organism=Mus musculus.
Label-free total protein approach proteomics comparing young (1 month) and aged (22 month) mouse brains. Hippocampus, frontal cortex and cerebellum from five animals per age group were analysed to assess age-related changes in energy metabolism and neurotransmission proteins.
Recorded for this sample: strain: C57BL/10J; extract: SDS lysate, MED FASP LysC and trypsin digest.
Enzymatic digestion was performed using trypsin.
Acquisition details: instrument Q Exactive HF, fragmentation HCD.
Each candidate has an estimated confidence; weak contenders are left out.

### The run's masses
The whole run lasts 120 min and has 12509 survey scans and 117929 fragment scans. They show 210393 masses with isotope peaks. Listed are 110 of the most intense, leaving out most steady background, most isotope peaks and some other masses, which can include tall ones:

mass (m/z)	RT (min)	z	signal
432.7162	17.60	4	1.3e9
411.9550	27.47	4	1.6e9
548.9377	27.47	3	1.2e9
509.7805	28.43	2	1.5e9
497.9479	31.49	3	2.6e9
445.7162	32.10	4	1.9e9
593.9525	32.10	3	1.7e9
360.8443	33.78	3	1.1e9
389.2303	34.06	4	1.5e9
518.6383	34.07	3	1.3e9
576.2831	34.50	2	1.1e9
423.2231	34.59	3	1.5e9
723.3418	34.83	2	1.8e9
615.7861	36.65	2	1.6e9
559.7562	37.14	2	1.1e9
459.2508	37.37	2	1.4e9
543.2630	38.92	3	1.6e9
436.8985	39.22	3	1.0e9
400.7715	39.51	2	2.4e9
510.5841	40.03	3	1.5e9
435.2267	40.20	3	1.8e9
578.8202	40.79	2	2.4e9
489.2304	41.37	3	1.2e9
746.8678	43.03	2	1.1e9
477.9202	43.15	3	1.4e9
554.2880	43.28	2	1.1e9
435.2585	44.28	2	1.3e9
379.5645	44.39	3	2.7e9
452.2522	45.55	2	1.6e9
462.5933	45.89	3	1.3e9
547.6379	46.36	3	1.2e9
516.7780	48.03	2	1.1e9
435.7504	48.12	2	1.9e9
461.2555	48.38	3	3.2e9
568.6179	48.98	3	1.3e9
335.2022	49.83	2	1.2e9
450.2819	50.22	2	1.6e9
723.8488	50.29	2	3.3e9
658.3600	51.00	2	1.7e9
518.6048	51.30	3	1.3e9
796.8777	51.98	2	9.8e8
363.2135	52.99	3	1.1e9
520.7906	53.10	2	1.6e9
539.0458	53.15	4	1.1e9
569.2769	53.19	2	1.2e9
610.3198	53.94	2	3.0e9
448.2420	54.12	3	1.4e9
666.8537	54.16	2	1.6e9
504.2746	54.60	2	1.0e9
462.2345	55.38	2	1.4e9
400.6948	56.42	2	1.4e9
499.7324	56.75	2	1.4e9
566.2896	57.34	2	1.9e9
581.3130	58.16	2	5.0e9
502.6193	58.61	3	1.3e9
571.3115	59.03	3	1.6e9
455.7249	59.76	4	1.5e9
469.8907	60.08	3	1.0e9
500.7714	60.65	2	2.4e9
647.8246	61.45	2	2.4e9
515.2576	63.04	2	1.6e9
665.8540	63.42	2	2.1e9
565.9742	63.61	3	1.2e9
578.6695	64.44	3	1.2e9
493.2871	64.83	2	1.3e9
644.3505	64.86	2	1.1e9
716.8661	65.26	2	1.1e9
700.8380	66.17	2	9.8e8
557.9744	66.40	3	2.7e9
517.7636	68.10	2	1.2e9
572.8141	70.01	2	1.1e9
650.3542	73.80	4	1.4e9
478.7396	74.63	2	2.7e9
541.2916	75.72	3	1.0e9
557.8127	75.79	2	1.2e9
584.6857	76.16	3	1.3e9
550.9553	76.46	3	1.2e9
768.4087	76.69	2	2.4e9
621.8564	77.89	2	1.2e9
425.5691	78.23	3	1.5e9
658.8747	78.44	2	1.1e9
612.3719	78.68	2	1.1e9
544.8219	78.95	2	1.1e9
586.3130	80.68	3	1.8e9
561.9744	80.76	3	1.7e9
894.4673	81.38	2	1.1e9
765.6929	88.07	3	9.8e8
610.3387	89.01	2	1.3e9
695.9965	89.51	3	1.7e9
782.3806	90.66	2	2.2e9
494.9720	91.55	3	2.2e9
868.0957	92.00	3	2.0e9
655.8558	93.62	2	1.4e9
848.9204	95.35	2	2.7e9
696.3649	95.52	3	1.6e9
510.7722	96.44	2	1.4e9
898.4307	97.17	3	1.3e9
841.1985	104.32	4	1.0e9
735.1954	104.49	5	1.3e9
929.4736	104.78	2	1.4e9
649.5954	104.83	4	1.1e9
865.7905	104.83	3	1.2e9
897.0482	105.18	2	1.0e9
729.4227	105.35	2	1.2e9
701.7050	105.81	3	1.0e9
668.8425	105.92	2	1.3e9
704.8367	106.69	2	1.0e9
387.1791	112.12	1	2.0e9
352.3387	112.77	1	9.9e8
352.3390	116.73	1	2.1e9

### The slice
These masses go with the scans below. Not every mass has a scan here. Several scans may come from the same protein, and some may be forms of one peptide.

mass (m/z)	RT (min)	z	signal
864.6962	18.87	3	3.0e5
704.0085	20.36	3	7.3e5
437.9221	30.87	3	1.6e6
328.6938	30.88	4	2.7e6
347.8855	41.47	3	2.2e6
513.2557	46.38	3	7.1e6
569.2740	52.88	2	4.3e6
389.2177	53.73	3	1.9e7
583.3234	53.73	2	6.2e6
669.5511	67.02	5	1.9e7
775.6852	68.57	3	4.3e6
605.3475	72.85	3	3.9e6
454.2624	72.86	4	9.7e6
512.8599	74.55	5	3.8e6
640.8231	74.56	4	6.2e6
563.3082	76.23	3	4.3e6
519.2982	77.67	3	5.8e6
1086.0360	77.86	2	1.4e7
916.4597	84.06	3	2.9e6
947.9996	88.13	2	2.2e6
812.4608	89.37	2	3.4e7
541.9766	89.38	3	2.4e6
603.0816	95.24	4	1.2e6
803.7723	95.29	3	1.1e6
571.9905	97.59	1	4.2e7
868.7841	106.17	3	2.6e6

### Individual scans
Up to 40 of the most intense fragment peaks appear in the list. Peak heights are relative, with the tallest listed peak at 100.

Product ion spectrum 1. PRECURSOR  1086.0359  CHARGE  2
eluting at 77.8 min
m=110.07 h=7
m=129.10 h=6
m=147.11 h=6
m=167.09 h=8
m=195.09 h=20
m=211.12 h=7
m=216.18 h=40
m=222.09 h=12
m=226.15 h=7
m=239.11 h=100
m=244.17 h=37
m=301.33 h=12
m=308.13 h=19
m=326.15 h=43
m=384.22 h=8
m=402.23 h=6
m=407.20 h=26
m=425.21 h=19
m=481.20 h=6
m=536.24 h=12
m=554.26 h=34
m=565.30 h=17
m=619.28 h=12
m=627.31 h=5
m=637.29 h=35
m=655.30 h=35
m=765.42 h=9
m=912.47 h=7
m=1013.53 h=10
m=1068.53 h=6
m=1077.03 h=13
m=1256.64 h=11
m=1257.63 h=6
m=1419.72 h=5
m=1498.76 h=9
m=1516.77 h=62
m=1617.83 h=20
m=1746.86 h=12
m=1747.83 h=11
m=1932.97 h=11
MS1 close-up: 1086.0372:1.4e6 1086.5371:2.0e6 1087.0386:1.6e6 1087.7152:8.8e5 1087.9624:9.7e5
Peaks accounted for: -
Putative peptide: no reliable match

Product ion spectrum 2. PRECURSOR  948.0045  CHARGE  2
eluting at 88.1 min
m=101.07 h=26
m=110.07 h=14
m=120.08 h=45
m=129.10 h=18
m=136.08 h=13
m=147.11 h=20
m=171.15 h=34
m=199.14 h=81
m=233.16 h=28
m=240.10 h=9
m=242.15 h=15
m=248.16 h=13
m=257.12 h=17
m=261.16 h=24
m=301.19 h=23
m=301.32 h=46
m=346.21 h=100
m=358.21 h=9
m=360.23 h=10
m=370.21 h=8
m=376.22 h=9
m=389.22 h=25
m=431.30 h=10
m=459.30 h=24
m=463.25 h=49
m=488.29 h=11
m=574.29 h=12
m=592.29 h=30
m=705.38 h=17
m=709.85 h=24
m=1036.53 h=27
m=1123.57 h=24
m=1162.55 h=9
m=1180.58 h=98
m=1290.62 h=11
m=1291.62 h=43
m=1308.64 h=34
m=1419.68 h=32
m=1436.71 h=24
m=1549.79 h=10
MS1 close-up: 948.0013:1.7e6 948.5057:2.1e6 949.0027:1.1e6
Peaks accounted for: 147.11 y1, 248.16 y2, 376.22 y3, 463.25 y4, 592.29 y5, 705.38 y6, 1036.53 y9, 1123.57 y10, 1180.58 y11, 1308.64 y12, 1436.71 y13, 1549.79 y14, 199.14 b2, 346.21 b3, 459.30 b4, 129.10 y1-H2O, 358.21 y3-H2O, 1290.62 y12-H2O, 1291.62 y12-NH3, 1419.68 y13-NH3, 709.85 y13-H2O 2+, 171.15 a2, 431.30 a4, 233.16 int FL-CO, 242.15 int LQ, 257.12 int QQ, 261.16 int FL, 360.23 int VFL, 370.21 int LQQ, 389.22 int FLQ, 488.29 int VFLQ, 574.29 int PFLES, 101.07 Imm-Q, 120.08 Imm-F
Putative peptide: VVFLQQGSSPFLESQTK 0.90
Source protein: Erythrocyte membrane protein band 4.1 like 3 (Epb41l3, A0A286YCT6)

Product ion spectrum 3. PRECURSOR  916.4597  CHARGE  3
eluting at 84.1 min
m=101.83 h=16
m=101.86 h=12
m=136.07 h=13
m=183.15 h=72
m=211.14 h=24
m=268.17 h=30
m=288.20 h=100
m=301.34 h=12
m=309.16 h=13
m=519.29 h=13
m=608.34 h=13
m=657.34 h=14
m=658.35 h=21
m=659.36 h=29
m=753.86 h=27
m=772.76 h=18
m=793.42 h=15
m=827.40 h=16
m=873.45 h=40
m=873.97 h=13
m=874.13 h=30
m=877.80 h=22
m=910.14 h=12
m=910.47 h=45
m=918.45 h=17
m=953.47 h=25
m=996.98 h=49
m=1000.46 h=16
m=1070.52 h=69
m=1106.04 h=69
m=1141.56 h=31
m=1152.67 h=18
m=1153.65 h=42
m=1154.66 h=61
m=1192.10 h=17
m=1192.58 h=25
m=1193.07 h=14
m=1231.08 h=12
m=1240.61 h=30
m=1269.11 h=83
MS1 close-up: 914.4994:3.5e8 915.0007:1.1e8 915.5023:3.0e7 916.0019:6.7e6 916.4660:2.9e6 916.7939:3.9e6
Peaks accounted for: 288.20 y2, 793.42 y6, 753.86 y12 2+, 953.47 y16 2+, 996.98 y17 2+, 1070.52 y18 2+, 1106.04 y19 2+, 1141.56 y20 2+, 1240.61 y22 2+, 827.40 y22 3+, 1269.11 y23 2+, 211.14 b2, 268.17 b3, 608.34 b7, 519.29 b6-H2O, 183.15 a2, 136.07 Imm-Y
Putative peptide: PLGPTAAFSASQIPSEREDVQYDLR 0.90
Source protein: Phosphatidylinositol 4-phosphate 5-kinase type-1 gamma (Pip5k1c, O70161)

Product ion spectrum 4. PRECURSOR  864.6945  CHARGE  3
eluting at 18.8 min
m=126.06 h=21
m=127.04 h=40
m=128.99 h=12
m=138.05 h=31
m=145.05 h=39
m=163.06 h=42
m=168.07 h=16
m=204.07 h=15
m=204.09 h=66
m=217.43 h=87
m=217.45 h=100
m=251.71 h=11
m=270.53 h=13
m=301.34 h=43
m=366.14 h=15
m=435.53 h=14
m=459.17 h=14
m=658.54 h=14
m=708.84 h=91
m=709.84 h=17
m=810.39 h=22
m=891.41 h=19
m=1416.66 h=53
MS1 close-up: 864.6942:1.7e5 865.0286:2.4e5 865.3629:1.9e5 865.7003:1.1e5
Peaks accounted for: -
Putative peptide: unassigned

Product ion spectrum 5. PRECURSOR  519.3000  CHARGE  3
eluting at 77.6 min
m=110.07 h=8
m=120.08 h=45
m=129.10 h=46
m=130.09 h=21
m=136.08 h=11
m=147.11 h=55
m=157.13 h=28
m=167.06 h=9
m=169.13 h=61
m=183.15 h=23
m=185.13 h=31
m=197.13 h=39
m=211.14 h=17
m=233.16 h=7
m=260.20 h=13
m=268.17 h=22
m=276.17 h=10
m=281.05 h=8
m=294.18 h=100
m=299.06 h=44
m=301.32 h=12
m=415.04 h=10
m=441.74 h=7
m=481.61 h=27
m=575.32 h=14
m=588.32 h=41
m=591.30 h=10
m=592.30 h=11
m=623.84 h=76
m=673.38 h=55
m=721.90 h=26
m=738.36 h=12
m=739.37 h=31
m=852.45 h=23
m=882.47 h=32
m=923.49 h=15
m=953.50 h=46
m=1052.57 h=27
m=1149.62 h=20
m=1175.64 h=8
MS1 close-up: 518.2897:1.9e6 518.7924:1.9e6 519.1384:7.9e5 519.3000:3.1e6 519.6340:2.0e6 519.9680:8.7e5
Peaks accounted for: 147.11 y1, 294.18 y2, 1175.64 y10, 588.32 y10 2+, 623.84 y11 2+, 673.38 y12 2+, 721.90 y13 2+, 481.61 y13 3+, 211.14 b2, 129.10 y1-H2O, 130.09 y1-NH3, 276.17 y2-H2O, 575.32 y5-H2O, 183.15 a2, 157.13 int LA-CO, 169.13 int PV-CO, 185.13 int LA, 197.13 int PV, 268.17 int PVA, 120.08 Imm-F
Putative peptide: LPVAPERVTLADFK 0.60; else IPVPAERITLGDFK 0.25
Source protein: Segment polarity protein dishevelled homolog DVL-1 (Dvl1, P51141), if the peptide is right

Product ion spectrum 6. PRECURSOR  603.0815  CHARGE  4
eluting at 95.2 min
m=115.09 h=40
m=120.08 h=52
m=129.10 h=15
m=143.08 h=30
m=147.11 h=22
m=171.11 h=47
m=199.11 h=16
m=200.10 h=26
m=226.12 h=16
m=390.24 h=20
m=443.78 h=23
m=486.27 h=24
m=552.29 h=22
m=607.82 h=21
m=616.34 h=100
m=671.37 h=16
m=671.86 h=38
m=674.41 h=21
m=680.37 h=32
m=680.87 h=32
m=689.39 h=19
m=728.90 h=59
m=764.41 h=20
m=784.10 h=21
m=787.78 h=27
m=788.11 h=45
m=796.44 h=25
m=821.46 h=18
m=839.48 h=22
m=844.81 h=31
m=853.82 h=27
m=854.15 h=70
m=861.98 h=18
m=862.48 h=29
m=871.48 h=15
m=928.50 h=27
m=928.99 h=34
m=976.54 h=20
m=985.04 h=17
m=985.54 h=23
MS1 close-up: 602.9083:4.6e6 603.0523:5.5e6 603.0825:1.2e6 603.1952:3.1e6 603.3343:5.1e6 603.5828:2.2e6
Peaks accounted for: 147.11 y1, 390.24 y6 2+, 671.37 y10 2+, 764.41 y11 2+, 928.50 y14 2+, 985.04 y15 2+, 143.08 b2, 129.10 y1-H2O, 115.09 a2, 928.99 y14 2+ iso1, 985.54 y15 2+ iso1
Putative peptide: AAAQVLNTLWQYRDLRSIYK 0.90
Source protein: Plakophilin-4 (Pkp4, Q68FH0)

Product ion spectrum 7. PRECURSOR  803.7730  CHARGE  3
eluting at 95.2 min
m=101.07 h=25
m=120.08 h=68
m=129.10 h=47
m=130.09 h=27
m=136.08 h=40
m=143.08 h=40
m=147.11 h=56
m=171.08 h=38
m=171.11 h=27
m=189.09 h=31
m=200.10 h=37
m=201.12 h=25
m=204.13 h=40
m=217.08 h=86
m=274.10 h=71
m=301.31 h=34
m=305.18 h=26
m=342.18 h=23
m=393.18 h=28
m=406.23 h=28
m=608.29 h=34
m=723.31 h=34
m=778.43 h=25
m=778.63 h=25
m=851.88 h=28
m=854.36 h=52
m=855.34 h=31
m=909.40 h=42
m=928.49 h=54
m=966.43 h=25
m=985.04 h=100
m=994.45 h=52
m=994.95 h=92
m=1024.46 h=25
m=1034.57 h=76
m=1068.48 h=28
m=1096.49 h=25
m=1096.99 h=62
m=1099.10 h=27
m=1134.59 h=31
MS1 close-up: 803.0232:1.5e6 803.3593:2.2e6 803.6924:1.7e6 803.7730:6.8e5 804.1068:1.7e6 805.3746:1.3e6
The same neutral mass as scan 6, in a different charge state and at about the same time. Recurring here: that scan's b2, y1, y14 2+ and y15 2+.
Peaks accounted for: 147.11 y1, 928.49 y14 2+, 985.04 y15 2+, 1034.57 y16 2+, 143.08 b2, 342.18 b4, 129.10 y1-H2O, 130.09 y1-NH3, 406.23 y3-NH3, 101.07 Imm-Q, 136.08 Imm-Y
Putative peptide: AAAQVLNTLWQYRDLRSIYK 0.90
Source protein: Plakophilin-4 (Pkp4, Q68FH0)
Likely co-fragmented peptide: TDGFGIDTCRSMVAVMDSDTTGK, charge 3, m/z 803.03; its peaks: 204.13 y2, 217.08 b2, 274.10 b3, 305.18 y3, 608.29 y6, 723.31 y7, 854.36 y8, 1024.46 y10

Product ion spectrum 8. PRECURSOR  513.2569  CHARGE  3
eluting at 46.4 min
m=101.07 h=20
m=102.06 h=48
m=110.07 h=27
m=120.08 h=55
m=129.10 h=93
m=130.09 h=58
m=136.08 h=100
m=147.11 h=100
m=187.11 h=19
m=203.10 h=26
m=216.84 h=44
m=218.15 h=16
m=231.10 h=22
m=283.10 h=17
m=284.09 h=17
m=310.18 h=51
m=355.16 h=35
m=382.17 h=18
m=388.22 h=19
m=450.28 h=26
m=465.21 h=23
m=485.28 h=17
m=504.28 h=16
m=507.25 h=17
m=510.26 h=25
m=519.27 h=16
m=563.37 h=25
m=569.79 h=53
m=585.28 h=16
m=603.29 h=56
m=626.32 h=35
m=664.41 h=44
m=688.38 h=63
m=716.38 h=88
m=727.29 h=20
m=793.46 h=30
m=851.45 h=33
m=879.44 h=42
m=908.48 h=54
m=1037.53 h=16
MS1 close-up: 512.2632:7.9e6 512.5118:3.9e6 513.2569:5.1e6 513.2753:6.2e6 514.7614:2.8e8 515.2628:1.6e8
Peaks accounted for: 147.11 y1, 450.28 y3, 563.37 y4, 664.41 y5, 793.46 y6, 908.48 y7, 1037.53 y8, 519.27 y8 2+, 569.79 y9 2+, 129.10 y1-H2O, 130.09 y1-NH3, 388.22 y6-H2O 2+, 510.26 y8-H2O 2+, 283.10 b3-H2O, 284.09 b3-NH3, 382.17 b4-H2O, 727.29 b7-H2O, 101.07 a1, 507.25 prec-H2O 3+, 203.10 int TE-CO, 231.10 int TE, 102.06 Imm-E, 120.08 Imm-F
Putative peptide: QGDVTEDETIRFK 0.99
Source protein: Vacuolar protein-sorting-associated protein 36 (Vps36, Q91XD6)

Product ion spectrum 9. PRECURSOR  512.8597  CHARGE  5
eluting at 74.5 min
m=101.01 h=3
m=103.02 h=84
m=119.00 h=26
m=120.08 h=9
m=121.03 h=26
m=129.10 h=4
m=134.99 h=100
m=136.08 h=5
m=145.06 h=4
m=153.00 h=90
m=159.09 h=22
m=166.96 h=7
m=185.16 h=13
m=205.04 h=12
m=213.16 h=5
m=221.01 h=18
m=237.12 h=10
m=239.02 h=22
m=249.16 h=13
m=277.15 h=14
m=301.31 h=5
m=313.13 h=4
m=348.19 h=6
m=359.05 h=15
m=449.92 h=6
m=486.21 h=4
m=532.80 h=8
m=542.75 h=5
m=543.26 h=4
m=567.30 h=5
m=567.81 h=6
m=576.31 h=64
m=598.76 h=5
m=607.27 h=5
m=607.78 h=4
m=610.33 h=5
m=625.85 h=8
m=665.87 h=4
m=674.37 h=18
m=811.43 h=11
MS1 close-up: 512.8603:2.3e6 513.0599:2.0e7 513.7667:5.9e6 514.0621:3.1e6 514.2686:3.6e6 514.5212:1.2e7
Peaks accounted for: 532.80 y8 2+, 576.31 y9 2+, 625.85 y10 2+, 674.37 y11 2+, 449.92 y11 3+, 607.27 b10 2+, 129.10 y1-H2O, 277.15 y2-NH3, 567.30 y9-H2O 2+, 598.76 b10-NH3 2+, 145.06 a2, 486.21 int GWNQ, 120.08 Imm-F, 159.09 Imm-W, 567.81 y9-H2O 2+ iso1
Putative peptide: DGWNQNHFITPVSTLERDRFK 0.60; else something unlisted 0.40
Source protein: Plakophilin-4 (Pkp4, Q68FH0), if the peptide is right

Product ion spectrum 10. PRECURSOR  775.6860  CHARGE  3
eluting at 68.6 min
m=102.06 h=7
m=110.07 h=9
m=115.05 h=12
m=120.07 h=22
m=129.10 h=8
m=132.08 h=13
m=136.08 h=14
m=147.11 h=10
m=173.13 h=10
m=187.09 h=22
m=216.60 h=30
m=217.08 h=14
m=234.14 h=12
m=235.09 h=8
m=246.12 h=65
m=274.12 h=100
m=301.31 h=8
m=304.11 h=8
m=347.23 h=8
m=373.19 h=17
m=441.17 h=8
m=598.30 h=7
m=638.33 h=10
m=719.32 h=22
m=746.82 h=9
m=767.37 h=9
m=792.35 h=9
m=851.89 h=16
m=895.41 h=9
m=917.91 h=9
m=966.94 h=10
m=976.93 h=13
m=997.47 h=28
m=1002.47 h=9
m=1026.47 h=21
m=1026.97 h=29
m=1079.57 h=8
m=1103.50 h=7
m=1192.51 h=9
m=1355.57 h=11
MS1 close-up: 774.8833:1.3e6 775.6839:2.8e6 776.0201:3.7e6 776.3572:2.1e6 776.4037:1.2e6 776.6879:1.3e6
Peaks accounted for: 120.07 y1, 235.09 y2, 1192.51 y12, 1355.57 y13, 746.82 y14 2+, 851.89 y16 2+, 895.41 y17 2+, 976.93 y18 2+, 1026.47 y19 2+, 274.12 b2, 373.19 b3, 1002.47 b18 2+, 1103.50 b20 2+, 102.06 y1-H2O, 217.08 y2-H2O, 304.11 y3-H2O, 246.12 a2, 598.30 int PLHYS, 110.07 Imm-H, 136.08 Imm-Y, 1026.97 y19 2+ iso1
Putative peptide: SWVYSPLHYSARPASDGESDT 0.99
Source protein: Phosphatidylinositol 4-phosphate 5-kinase type-1 gamma (Pip5k1c, O70161)

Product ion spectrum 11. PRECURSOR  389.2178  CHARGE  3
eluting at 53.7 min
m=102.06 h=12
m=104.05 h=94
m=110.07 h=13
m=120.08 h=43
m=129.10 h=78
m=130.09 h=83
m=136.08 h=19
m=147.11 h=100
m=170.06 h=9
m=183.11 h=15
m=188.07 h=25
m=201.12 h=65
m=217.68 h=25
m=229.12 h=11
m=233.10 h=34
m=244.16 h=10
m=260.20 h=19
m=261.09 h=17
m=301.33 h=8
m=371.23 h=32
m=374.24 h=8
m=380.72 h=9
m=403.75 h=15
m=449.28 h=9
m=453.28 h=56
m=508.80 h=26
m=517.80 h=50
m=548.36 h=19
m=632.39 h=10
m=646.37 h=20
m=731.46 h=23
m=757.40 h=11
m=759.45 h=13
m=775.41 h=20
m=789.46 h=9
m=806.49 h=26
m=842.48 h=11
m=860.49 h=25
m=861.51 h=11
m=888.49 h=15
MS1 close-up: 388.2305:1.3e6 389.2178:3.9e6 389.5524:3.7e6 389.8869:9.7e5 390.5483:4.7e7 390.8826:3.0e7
Peaks accounted for: 147.11 y1, 260.20 y2, 374.24 y4, 244.16 y5 2+, 806.49 y7, 403.75 y7 2+, 453.28 y8 2+, 517.80 y9 2+, 261.09 b2, 129.10 y1-H2O, 130.09 y1-NH3, 789.46 y7-NH3, 508.80 y9-H2O 2+, 233.10 a2, 201.12 int EV-CO, 229.12 int EV, 102.06 Imm-E, 104.05 Imm-M, 136.08 Imm-Y
Putative peptide: MEVYRLGGIK 0.99
Source protein: Plakophilin-4 (Pkp4, Q68FH0)

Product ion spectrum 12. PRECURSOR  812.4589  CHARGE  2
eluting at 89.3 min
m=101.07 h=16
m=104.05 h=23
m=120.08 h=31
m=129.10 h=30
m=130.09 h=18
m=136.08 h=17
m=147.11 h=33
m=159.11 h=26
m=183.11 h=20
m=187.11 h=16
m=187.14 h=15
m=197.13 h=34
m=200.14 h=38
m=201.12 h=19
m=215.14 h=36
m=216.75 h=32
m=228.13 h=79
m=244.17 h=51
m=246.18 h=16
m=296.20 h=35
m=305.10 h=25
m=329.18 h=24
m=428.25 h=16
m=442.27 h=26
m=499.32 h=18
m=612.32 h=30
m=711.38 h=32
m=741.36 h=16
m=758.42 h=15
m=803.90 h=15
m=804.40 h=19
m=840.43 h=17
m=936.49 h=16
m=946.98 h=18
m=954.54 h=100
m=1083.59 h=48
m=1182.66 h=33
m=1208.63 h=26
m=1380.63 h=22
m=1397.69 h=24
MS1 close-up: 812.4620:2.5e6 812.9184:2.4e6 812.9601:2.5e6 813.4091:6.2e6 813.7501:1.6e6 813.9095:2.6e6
Peaks accounted for: 147.11 y1, 244.17 y2, 499.32 y5, 758.42 y8, 954.54 y10, 1083.59 y11, 1182.66 y12, 215.14 b2, 442.27 b4, 129.10 y1-H2O, 130.09 y1-NH3, 197.13 b2-H2O, 296.20 b3-H2O, 187.14 a2, 183.11 int TV-H2O, 200.14 int VQ-CO, 201.12 int TV, 228.13 int VQ, 329.18 int TVQ, 428.25 int TVQV, 101.07 Imm-Q
Putative peptide: ITVQVEPVCGVGVVPK 0.99
Source protein: Phosphatidylinositol 4-phosphate 5-kinase type-1 gamma (Pip5k1c, O70161)

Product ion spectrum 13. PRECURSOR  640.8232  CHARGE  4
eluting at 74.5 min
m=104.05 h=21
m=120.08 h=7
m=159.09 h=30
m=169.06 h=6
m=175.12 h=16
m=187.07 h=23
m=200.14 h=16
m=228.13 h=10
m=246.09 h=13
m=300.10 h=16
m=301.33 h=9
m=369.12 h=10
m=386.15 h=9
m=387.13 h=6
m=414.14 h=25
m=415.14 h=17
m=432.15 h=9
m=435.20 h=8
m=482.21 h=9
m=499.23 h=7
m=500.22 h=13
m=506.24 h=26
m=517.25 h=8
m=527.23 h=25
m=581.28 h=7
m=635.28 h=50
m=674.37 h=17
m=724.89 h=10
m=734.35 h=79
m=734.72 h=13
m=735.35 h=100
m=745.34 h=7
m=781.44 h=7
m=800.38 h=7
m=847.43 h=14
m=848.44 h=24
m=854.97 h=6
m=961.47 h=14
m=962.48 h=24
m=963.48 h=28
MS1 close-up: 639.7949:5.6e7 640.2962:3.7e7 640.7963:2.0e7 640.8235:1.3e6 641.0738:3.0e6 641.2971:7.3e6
Peaks accounted for: 674.37 y11 2+, 724.89 y12 2+, 781.44 y13 2+, 854.97 y14 2+, 734.72 y18 3+, 120.08 Imm-F, 159.09 Imm-W
Putative peptide: DGWNQNHFITPVSTLERDRFK 0.90
Source protein: Plakophilin-4 (Pkp4, Q68FH0)
Likely co-fragmented peptide: EGMNIVEAMER, charge 2, m/z 639.79; its peaks: 175.12 y1, 187.07 b2, 432.15 b4, 435.20 y3, 506.24 y4, 635.28 y5, 734.35 y6, 847.43 y7, 961.47 y8

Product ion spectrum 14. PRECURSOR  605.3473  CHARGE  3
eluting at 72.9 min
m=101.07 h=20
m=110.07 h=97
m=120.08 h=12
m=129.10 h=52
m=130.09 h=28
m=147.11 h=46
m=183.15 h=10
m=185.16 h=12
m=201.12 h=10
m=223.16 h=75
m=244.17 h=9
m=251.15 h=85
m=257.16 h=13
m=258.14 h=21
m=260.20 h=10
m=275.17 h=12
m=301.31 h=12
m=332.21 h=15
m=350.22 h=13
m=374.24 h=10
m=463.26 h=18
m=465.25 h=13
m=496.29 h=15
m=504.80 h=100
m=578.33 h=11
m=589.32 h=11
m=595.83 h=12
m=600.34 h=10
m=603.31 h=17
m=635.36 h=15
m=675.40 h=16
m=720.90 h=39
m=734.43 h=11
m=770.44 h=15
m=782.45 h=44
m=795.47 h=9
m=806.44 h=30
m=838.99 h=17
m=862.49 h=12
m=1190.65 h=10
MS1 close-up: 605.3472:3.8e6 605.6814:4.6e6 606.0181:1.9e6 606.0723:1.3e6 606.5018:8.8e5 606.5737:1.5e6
Peaks accounted for: 147.11 y1, 275.17 y2, 374.24 y3, 504.80 y8 2+, 675.40 y11 2+, 782.45 y13 2+, 838.99 y14 2+, 251.15 b2, 350.22 b3, 465.25 b4, 578.33 b5, 806.44 b7, 720.90 b12 2+, 770.44 b13 2+, 129.10 y1-H2O, 130.09 y1-NH3, 257.16 y2-H2O, 258.14 y2-NH3, 496.29 y8-NH3 2+, 332.21 b3-H2O, 223.16 a2, 101.07 Imm-Q, 110.07 Imm-H
Putative peptide: HLVDLLDHRVLEVQK 0.99
Source protein: Plakophilin-4 (Pkp4, Q68FH0)

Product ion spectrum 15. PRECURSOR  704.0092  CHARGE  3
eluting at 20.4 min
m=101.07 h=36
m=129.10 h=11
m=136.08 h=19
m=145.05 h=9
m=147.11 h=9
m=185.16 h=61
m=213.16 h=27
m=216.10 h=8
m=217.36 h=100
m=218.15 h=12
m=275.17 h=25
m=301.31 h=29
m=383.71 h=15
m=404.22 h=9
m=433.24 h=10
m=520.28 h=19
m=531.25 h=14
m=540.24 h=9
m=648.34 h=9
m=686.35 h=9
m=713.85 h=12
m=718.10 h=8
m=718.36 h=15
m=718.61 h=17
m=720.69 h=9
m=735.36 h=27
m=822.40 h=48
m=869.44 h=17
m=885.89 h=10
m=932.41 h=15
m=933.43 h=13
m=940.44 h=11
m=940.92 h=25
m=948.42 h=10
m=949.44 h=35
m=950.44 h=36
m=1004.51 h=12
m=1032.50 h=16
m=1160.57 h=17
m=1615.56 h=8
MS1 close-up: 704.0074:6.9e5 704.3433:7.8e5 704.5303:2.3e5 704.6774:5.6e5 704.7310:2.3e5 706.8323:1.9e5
Peaks accounted for: 147.11 y1, 218.15 y2, 433.24 y4, 520.28 y5, 648.34 y6, 735.36 y7, 822.40 y8, 950.44 y9, 949.44 y16 2+, 213.16 b2, 869.44 b7, 1032.50 b8, 1160.57 b9, 129.10 y1-H2O, 933.43 y9-NH3, 531.25 y10-NH3 2+, 940.44 y16-H2O 2+, 940.92 y16-NH3 2+, 185.16 a2, 1004.51 a8, 216.10 int QS, 101.07 Imm-Q, 136.08 Imm-Y
Putative peptide: VLQERENYQQSSQSSQAK 0.99
Source protein: BBSome complex member BBS7 (Bbs7, Q8K2G4)

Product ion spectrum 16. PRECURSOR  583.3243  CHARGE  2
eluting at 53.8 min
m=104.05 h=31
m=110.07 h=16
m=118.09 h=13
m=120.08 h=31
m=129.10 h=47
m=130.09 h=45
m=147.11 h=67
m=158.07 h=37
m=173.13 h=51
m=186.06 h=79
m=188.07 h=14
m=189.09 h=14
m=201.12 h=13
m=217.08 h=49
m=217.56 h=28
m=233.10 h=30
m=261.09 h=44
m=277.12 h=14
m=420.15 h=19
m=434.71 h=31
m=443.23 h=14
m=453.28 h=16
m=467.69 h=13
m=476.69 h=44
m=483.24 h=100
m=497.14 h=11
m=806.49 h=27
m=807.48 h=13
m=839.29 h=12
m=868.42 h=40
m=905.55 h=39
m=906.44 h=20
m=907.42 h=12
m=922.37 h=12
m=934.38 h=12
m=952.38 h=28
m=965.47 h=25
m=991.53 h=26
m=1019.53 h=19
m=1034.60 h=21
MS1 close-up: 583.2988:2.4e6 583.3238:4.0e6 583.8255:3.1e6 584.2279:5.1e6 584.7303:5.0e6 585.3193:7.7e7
The same neutral mass as scan 11, at another charge and at about the same time. Recurring here: that scan's b2, y1, y7 and y8 2+.
Peaks accounted for: 147.11 y1, 806.49 y7, 905.55 y8, 453.28 y8 2+, 1034.60 y9, 261.09 b2, 906.44 b8, 1019.53 b9, 129.10 y1-H2O, 130.09 y1-NH3, 233.10 a2, 991.53 a9, 104.05 Imm-M
Putative peptide: MEVYRLGGIK 0.99
Source protein: Plakophilin-4 (Pkp4, Q68FH0)

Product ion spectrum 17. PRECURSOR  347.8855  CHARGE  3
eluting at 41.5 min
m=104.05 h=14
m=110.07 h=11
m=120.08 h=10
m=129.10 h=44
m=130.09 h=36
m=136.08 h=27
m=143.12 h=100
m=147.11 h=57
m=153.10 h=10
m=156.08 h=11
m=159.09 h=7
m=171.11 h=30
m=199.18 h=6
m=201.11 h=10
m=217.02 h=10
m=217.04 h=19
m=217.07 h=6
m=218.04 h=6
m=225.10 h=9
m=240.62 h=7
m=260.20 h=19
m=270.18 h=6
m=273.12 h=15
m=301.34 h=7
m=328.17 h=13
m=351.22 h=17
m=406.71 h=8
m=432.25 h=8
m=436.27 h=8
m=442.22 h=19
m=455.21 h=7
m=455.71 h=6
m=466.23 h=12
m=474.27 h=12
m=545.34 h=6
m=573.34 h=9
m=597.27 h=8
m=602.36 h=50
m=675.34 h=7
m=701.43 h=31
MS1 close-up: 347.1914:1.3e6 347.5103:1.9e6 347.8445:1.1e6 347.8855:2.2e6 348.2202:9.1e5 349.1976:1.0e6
Peaks accounted for: 147.11 y1, 432.25 y3, 545.34 y4, 602.36 y5, 701.43 y6, 351.22 y6 2+, 436.27 y8 2+, 171.11 b2, 129.10 y1-H2O, 130.09 y1-NH3, 153.10 b2-H2O, 143.12 a2, 270.18 int VGI
Putative peptide: AVGIVGIERK 0.99
Source protein: Vacuolar protein-sorting-associated protein 36 (Vps36, Q91XD6)

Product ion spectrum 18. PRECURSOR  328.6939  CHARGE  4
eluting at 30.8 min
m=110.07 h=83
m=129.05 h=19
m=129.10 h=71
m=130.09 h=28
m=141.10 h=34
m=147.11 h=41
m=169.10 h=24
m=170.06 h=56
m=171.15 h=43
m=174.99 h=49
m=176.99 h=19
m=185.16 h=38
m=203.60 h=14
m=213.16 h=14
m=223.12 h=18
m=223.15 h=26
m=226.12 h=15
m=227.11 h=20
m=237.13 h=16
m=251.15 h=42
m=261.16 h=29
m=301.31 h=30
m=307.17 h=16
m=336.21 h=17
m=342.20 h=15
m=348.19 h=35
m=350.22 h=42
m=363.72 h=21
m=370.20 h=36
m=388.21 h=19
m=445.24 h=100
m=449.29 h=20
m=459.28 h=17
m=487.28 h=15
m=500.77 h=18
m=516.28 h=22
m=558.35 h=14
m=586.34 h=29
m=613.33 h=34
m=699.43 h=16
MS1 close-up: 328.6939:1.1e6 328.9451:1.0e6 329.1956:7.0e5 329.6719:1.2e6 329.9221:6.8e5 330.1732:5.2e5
Peaks accounted for: 147.11 y1, 261.16 y2, 348.19 y3, 445.24 y4, 223.12 y4 2+, 516.28 y5, 613.33 y6, 307.17 y6 2+, 500.77 y9 2+, 213.16 b2, 449.29 b4, 699.43 b6, 350.22 b6 2+, 129.10 y1-H2O, 130.09 y1-NH3, 185.16 a2, 141.10 int PA-CO, 169.10 int PA, 223.15 int HL-CO, 237.13 int VH, 251.15 int HL, 388.21 int HLH, 487.28 int VHLH, 110.07 Imm-H
Putative peptide: IVVHLHPAPSNK 0.99
Source protein: Vacuolar protein-sorting-associated protein 36 (Vps36, Q91XD6)

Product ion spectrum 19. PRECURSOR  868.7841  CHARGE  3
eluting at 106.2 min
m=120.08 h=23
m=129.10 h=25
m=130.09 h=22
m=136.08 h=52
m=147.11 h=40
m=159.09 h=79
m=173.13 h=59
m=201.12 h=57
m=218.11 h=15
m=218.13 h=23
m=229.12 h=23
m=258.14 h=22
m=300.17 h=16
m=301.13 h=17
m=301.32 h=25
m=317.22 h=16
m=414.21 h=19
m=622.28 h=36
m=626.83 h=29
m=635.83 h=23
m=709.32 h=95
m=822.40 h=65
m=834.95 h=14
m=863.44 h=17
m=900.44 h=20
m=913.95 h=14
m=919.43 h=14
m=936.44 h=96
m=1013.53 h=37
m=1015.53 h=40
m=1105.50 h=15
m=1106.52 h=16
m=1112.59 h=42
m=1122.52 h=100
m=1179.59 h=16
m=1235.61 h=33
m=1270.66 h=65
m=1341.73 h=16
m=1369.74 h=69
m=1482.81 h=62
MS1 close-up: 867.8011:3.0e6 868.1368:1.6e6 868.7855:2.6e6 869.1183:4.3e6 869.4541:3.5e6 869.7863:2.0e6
Peaks accounted for: 147.11 y1, 317.22 y3, 622.28 y6, 709.32 y7, 822.40 y8, 936.44 y9, 1122.52 y10, 1235.61 y11, 201.12 b2, 900.44 b8, 1013.53 b9, 1112.59 b10, 1270.66 b12, 635.83 b12 2+, 1369.74 b13, 1482.81 b14, 834.95 b15 2+, 129.10 y1-H2O, 130.09 y1-NH3, 1105.50 y10-NH3, 626.83 b12-H2O 2+, 173.13 a2, 229.12 int ID, 258.14 int VTG, 300.17 int LW, 301.13 int WN, 414.21 int LWN, 159.09 Imm-W
Putative peptide: SIDAEVRELVTGVLWNLSSCDAVK 0.99
Source protein: Plakophilin-4 (Pkp4, Q68FH0)

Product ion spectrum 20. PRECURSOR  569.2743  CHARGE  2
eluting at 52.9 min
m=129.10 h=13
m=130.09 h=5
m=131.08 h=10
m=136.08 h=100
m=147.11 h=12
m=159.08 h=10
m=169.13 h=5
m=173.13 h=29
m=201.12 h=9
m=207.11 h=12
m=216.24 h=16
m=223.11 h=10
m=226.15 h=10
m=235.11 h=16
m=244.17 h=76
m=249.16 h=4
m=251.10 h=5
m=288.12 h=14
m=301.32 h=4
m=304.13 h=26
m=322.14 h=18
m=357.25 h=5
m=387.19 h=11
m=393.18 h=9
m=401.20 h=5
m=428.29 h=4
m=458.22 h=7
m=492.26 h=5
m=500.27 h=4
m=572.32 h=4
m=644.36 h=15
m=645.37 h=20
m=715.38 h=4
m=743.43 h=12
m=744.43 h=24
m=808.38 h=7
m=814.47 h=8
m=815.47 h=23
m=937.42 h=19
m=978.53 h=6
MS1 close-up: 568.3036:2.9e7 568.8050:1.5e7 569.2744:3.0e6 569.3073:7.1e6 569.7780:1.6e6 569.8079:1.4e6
Peaks accounted for: 492.26 y4, 808.38 y7, 937.42 y8, 201.12 b2, 173.13 a2
Putative peptide: TVENCVCTLR 0.90
Source protein: Plakophilin-4 (Pkp4, Q68FH0)

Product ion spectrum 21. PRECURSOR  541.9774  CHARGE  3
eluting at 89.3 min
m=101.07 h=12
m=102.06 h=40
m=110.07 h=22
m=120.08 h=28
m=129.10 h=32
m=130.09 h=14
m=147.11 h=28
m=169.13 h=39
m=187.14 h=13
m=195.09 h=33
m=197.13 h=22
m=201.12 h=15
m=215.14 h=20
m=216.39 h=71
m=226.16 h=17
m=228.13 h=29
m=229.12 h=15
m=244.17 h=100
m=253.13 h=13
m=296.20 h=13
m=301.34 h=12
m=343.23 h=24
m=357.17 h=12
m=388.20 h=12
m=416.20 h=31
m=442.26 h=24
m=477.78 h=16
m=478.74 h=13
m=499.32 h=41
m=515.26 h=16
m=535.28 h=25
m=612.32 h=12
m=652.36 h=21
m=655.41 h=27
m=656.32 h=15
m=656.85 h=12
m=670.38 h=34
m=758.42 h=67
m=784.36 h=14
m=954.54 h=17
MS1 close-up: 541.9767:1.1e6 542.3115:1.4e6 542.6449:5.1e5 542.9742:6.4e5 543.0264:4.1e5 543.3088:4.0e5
The same neutral mass as scan 12, at another charge and at about the same time. Recurring here: that scan's b2, b4, y1, y2, y5, y8 and y10.
Peaks accounted for: 147.11 y1, 244.17 y2, 343.23 y3, 499.32 y5, 655.41 y7, 758.42 y8, 954.54 y10, 477.78 y10 2+, 215.14 b2, 442.26 b4, 670.38 b6, 129.10 y1-H2O, 130.09 y1-NH3, 226.16 y2-H2O, 197.13 b2-H2O, 296.20 b3-H2O, 652.36 b6-H2O, 187.14 a2, 201.12 int TV, 228.13 int VQ, 229.12 int VE, 357.17 int QVE, 101.07 Imm-Q, 102.06 Imm-E
Putative peptide: ITVQVEPVCGVGVVPK 0.99
Source protein: Phosphatidylinositol 4-phosphate 5-kinase type-1 gamma (Pip5k1c, O70161)

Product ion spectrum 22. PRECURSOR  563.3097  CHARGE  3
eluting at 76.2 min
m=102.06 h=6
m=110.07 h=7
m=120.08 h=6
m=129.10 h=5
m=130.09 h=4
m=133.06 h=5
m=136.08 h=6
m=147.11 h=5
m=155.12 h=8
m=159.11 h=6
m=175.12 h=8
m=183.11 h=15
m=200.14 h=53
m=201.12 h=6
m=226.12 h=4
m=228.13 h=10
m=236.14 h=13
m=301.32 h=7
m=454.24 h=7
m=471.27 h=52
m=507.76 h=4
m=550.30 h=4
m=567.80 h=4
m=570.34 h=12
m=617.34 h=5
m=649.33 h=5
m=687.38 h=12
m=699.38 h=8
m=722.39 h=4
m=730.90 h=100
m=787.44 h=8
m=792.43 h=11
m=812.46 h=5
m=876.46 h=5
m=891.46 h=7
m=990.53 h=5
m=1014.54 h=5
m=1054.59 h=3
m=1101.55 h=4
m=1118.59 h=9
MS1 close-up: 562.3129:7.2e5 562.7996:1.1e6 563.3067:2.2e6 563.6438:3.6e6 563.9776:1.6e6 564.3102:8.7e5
Peaks accounted for: 175.12 y1, 471.27 y4, 236.14 y4 2+, 570.34 y5, 699.38 y6, 812.46 y7, 1054.59 y9, 687.38 y11 2+, 730.90 y12 2+, 787.44 y13 2+, 228.13 b2, 876.46 b7, 1118.59 b9, 454.24 y4-NH3, 722.39 y12-NH3 2+, 1101.55 b9-NH3, 200.14 a2, 183.11 int LS-H2O, 201.12 int LS, 226.12 int PQ, 102.06 Imm-E, 136.08 Imm-Y
Putative peptide: NLSYRLELEVPQAR 0.99
Source protein: Plakophilin-4 (Pkp4, Q68FH0)

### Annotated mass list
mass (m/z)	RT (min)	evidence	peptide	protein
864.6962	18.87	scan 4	no label	-
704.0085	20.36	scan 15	VLQERENYQQSSQSSQAK	Bbs7
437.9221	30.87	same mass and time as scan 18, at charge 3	IVVHLHPAPSNK	Vps36
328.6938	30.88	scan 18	IVVHLHPAPSNK	Vps36
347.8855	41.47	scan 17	AVGIVGIERK	Vps36
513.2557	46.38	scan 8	QGDVTEDETIRFK	Vps36
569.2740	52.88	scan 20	TVENCVCTLR	Pkp4
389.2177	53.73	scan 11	MEVYRLGGIK	Pkp4
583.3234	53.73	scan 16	MEVYRLGGIK	Pkp4
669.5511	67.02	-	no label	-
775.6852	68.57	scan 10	SWVYSPLHYSARPASDGESDT	Pip5k1c
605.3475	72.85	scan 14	HLVDLLDHRVLEVQK	Pkp4
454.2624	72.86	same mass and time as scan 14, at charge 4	HLVDLLDHRVLEVQK	Pkp4
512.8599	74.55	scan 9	DGWNQNHFITPVSTLERDRFK (uncertain)	Pkp4, if the peptide is right
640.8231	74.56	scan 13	DGWNQNHFITPVSTLERDRFK	Pkp4
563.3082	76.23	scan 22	NLSYRLELEVPQAR	Pkp4
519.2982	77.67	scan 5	LPVAPERVTLADFK (uncertain)	Dvl1, if the peptide is right
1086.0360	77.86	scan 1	no label	-
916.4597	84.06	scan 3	PLGPTAAFSASQIPSEREDVQYDLR	Pip5k1c
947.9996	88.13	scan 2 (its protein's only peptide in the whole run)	VVFLQQGSSPFLESQTK	Epb41l3 (rests on one peptide)
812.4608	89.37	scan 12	ITVQVEPVCGVGVVPK	Pip5k1c
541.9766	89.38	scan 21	ITVQVEPVCGVGVVPK	Pip5k1c
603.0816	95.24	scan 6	AAAQVLNTLWQYRDLRSIYK	Pkp4
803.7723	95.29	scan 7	AAAQVLNTLWQYRDLRSIYK	Pkp4
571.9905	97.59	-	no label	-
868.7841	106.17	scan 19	SIDAEVRELVTGVLWNLSSCDAVK	Pkp4

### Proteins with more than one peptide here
- Scans 3, 10, 12 and 21: 3 peptides of Phosphatidylinositol 4-phosphate 5-kinase type-1 gamma (Pip5k1c, O70161). These scans cover residues 467-491, 573-588 and 641-661 of its 661 residues.
- Scans 6, 7, 11, 13, 14, 16, 19, 20 and 22: 7 peptides of Plakophilin-4 (Pkp4, Q68FH0). These scans cover residues 563-587, 625-648, 737-760, 982-1001 and 1003-1023 of its 1190 residues. Scan 9 may belong here too.
- Scans 8, 17 and 18: 3 peptides of Vacuolar protein-sorting-associated protein 36 (Vps36, Q91XD6). These scans cover residues 82-93, 153-162 and 206-218 of its 386 residues.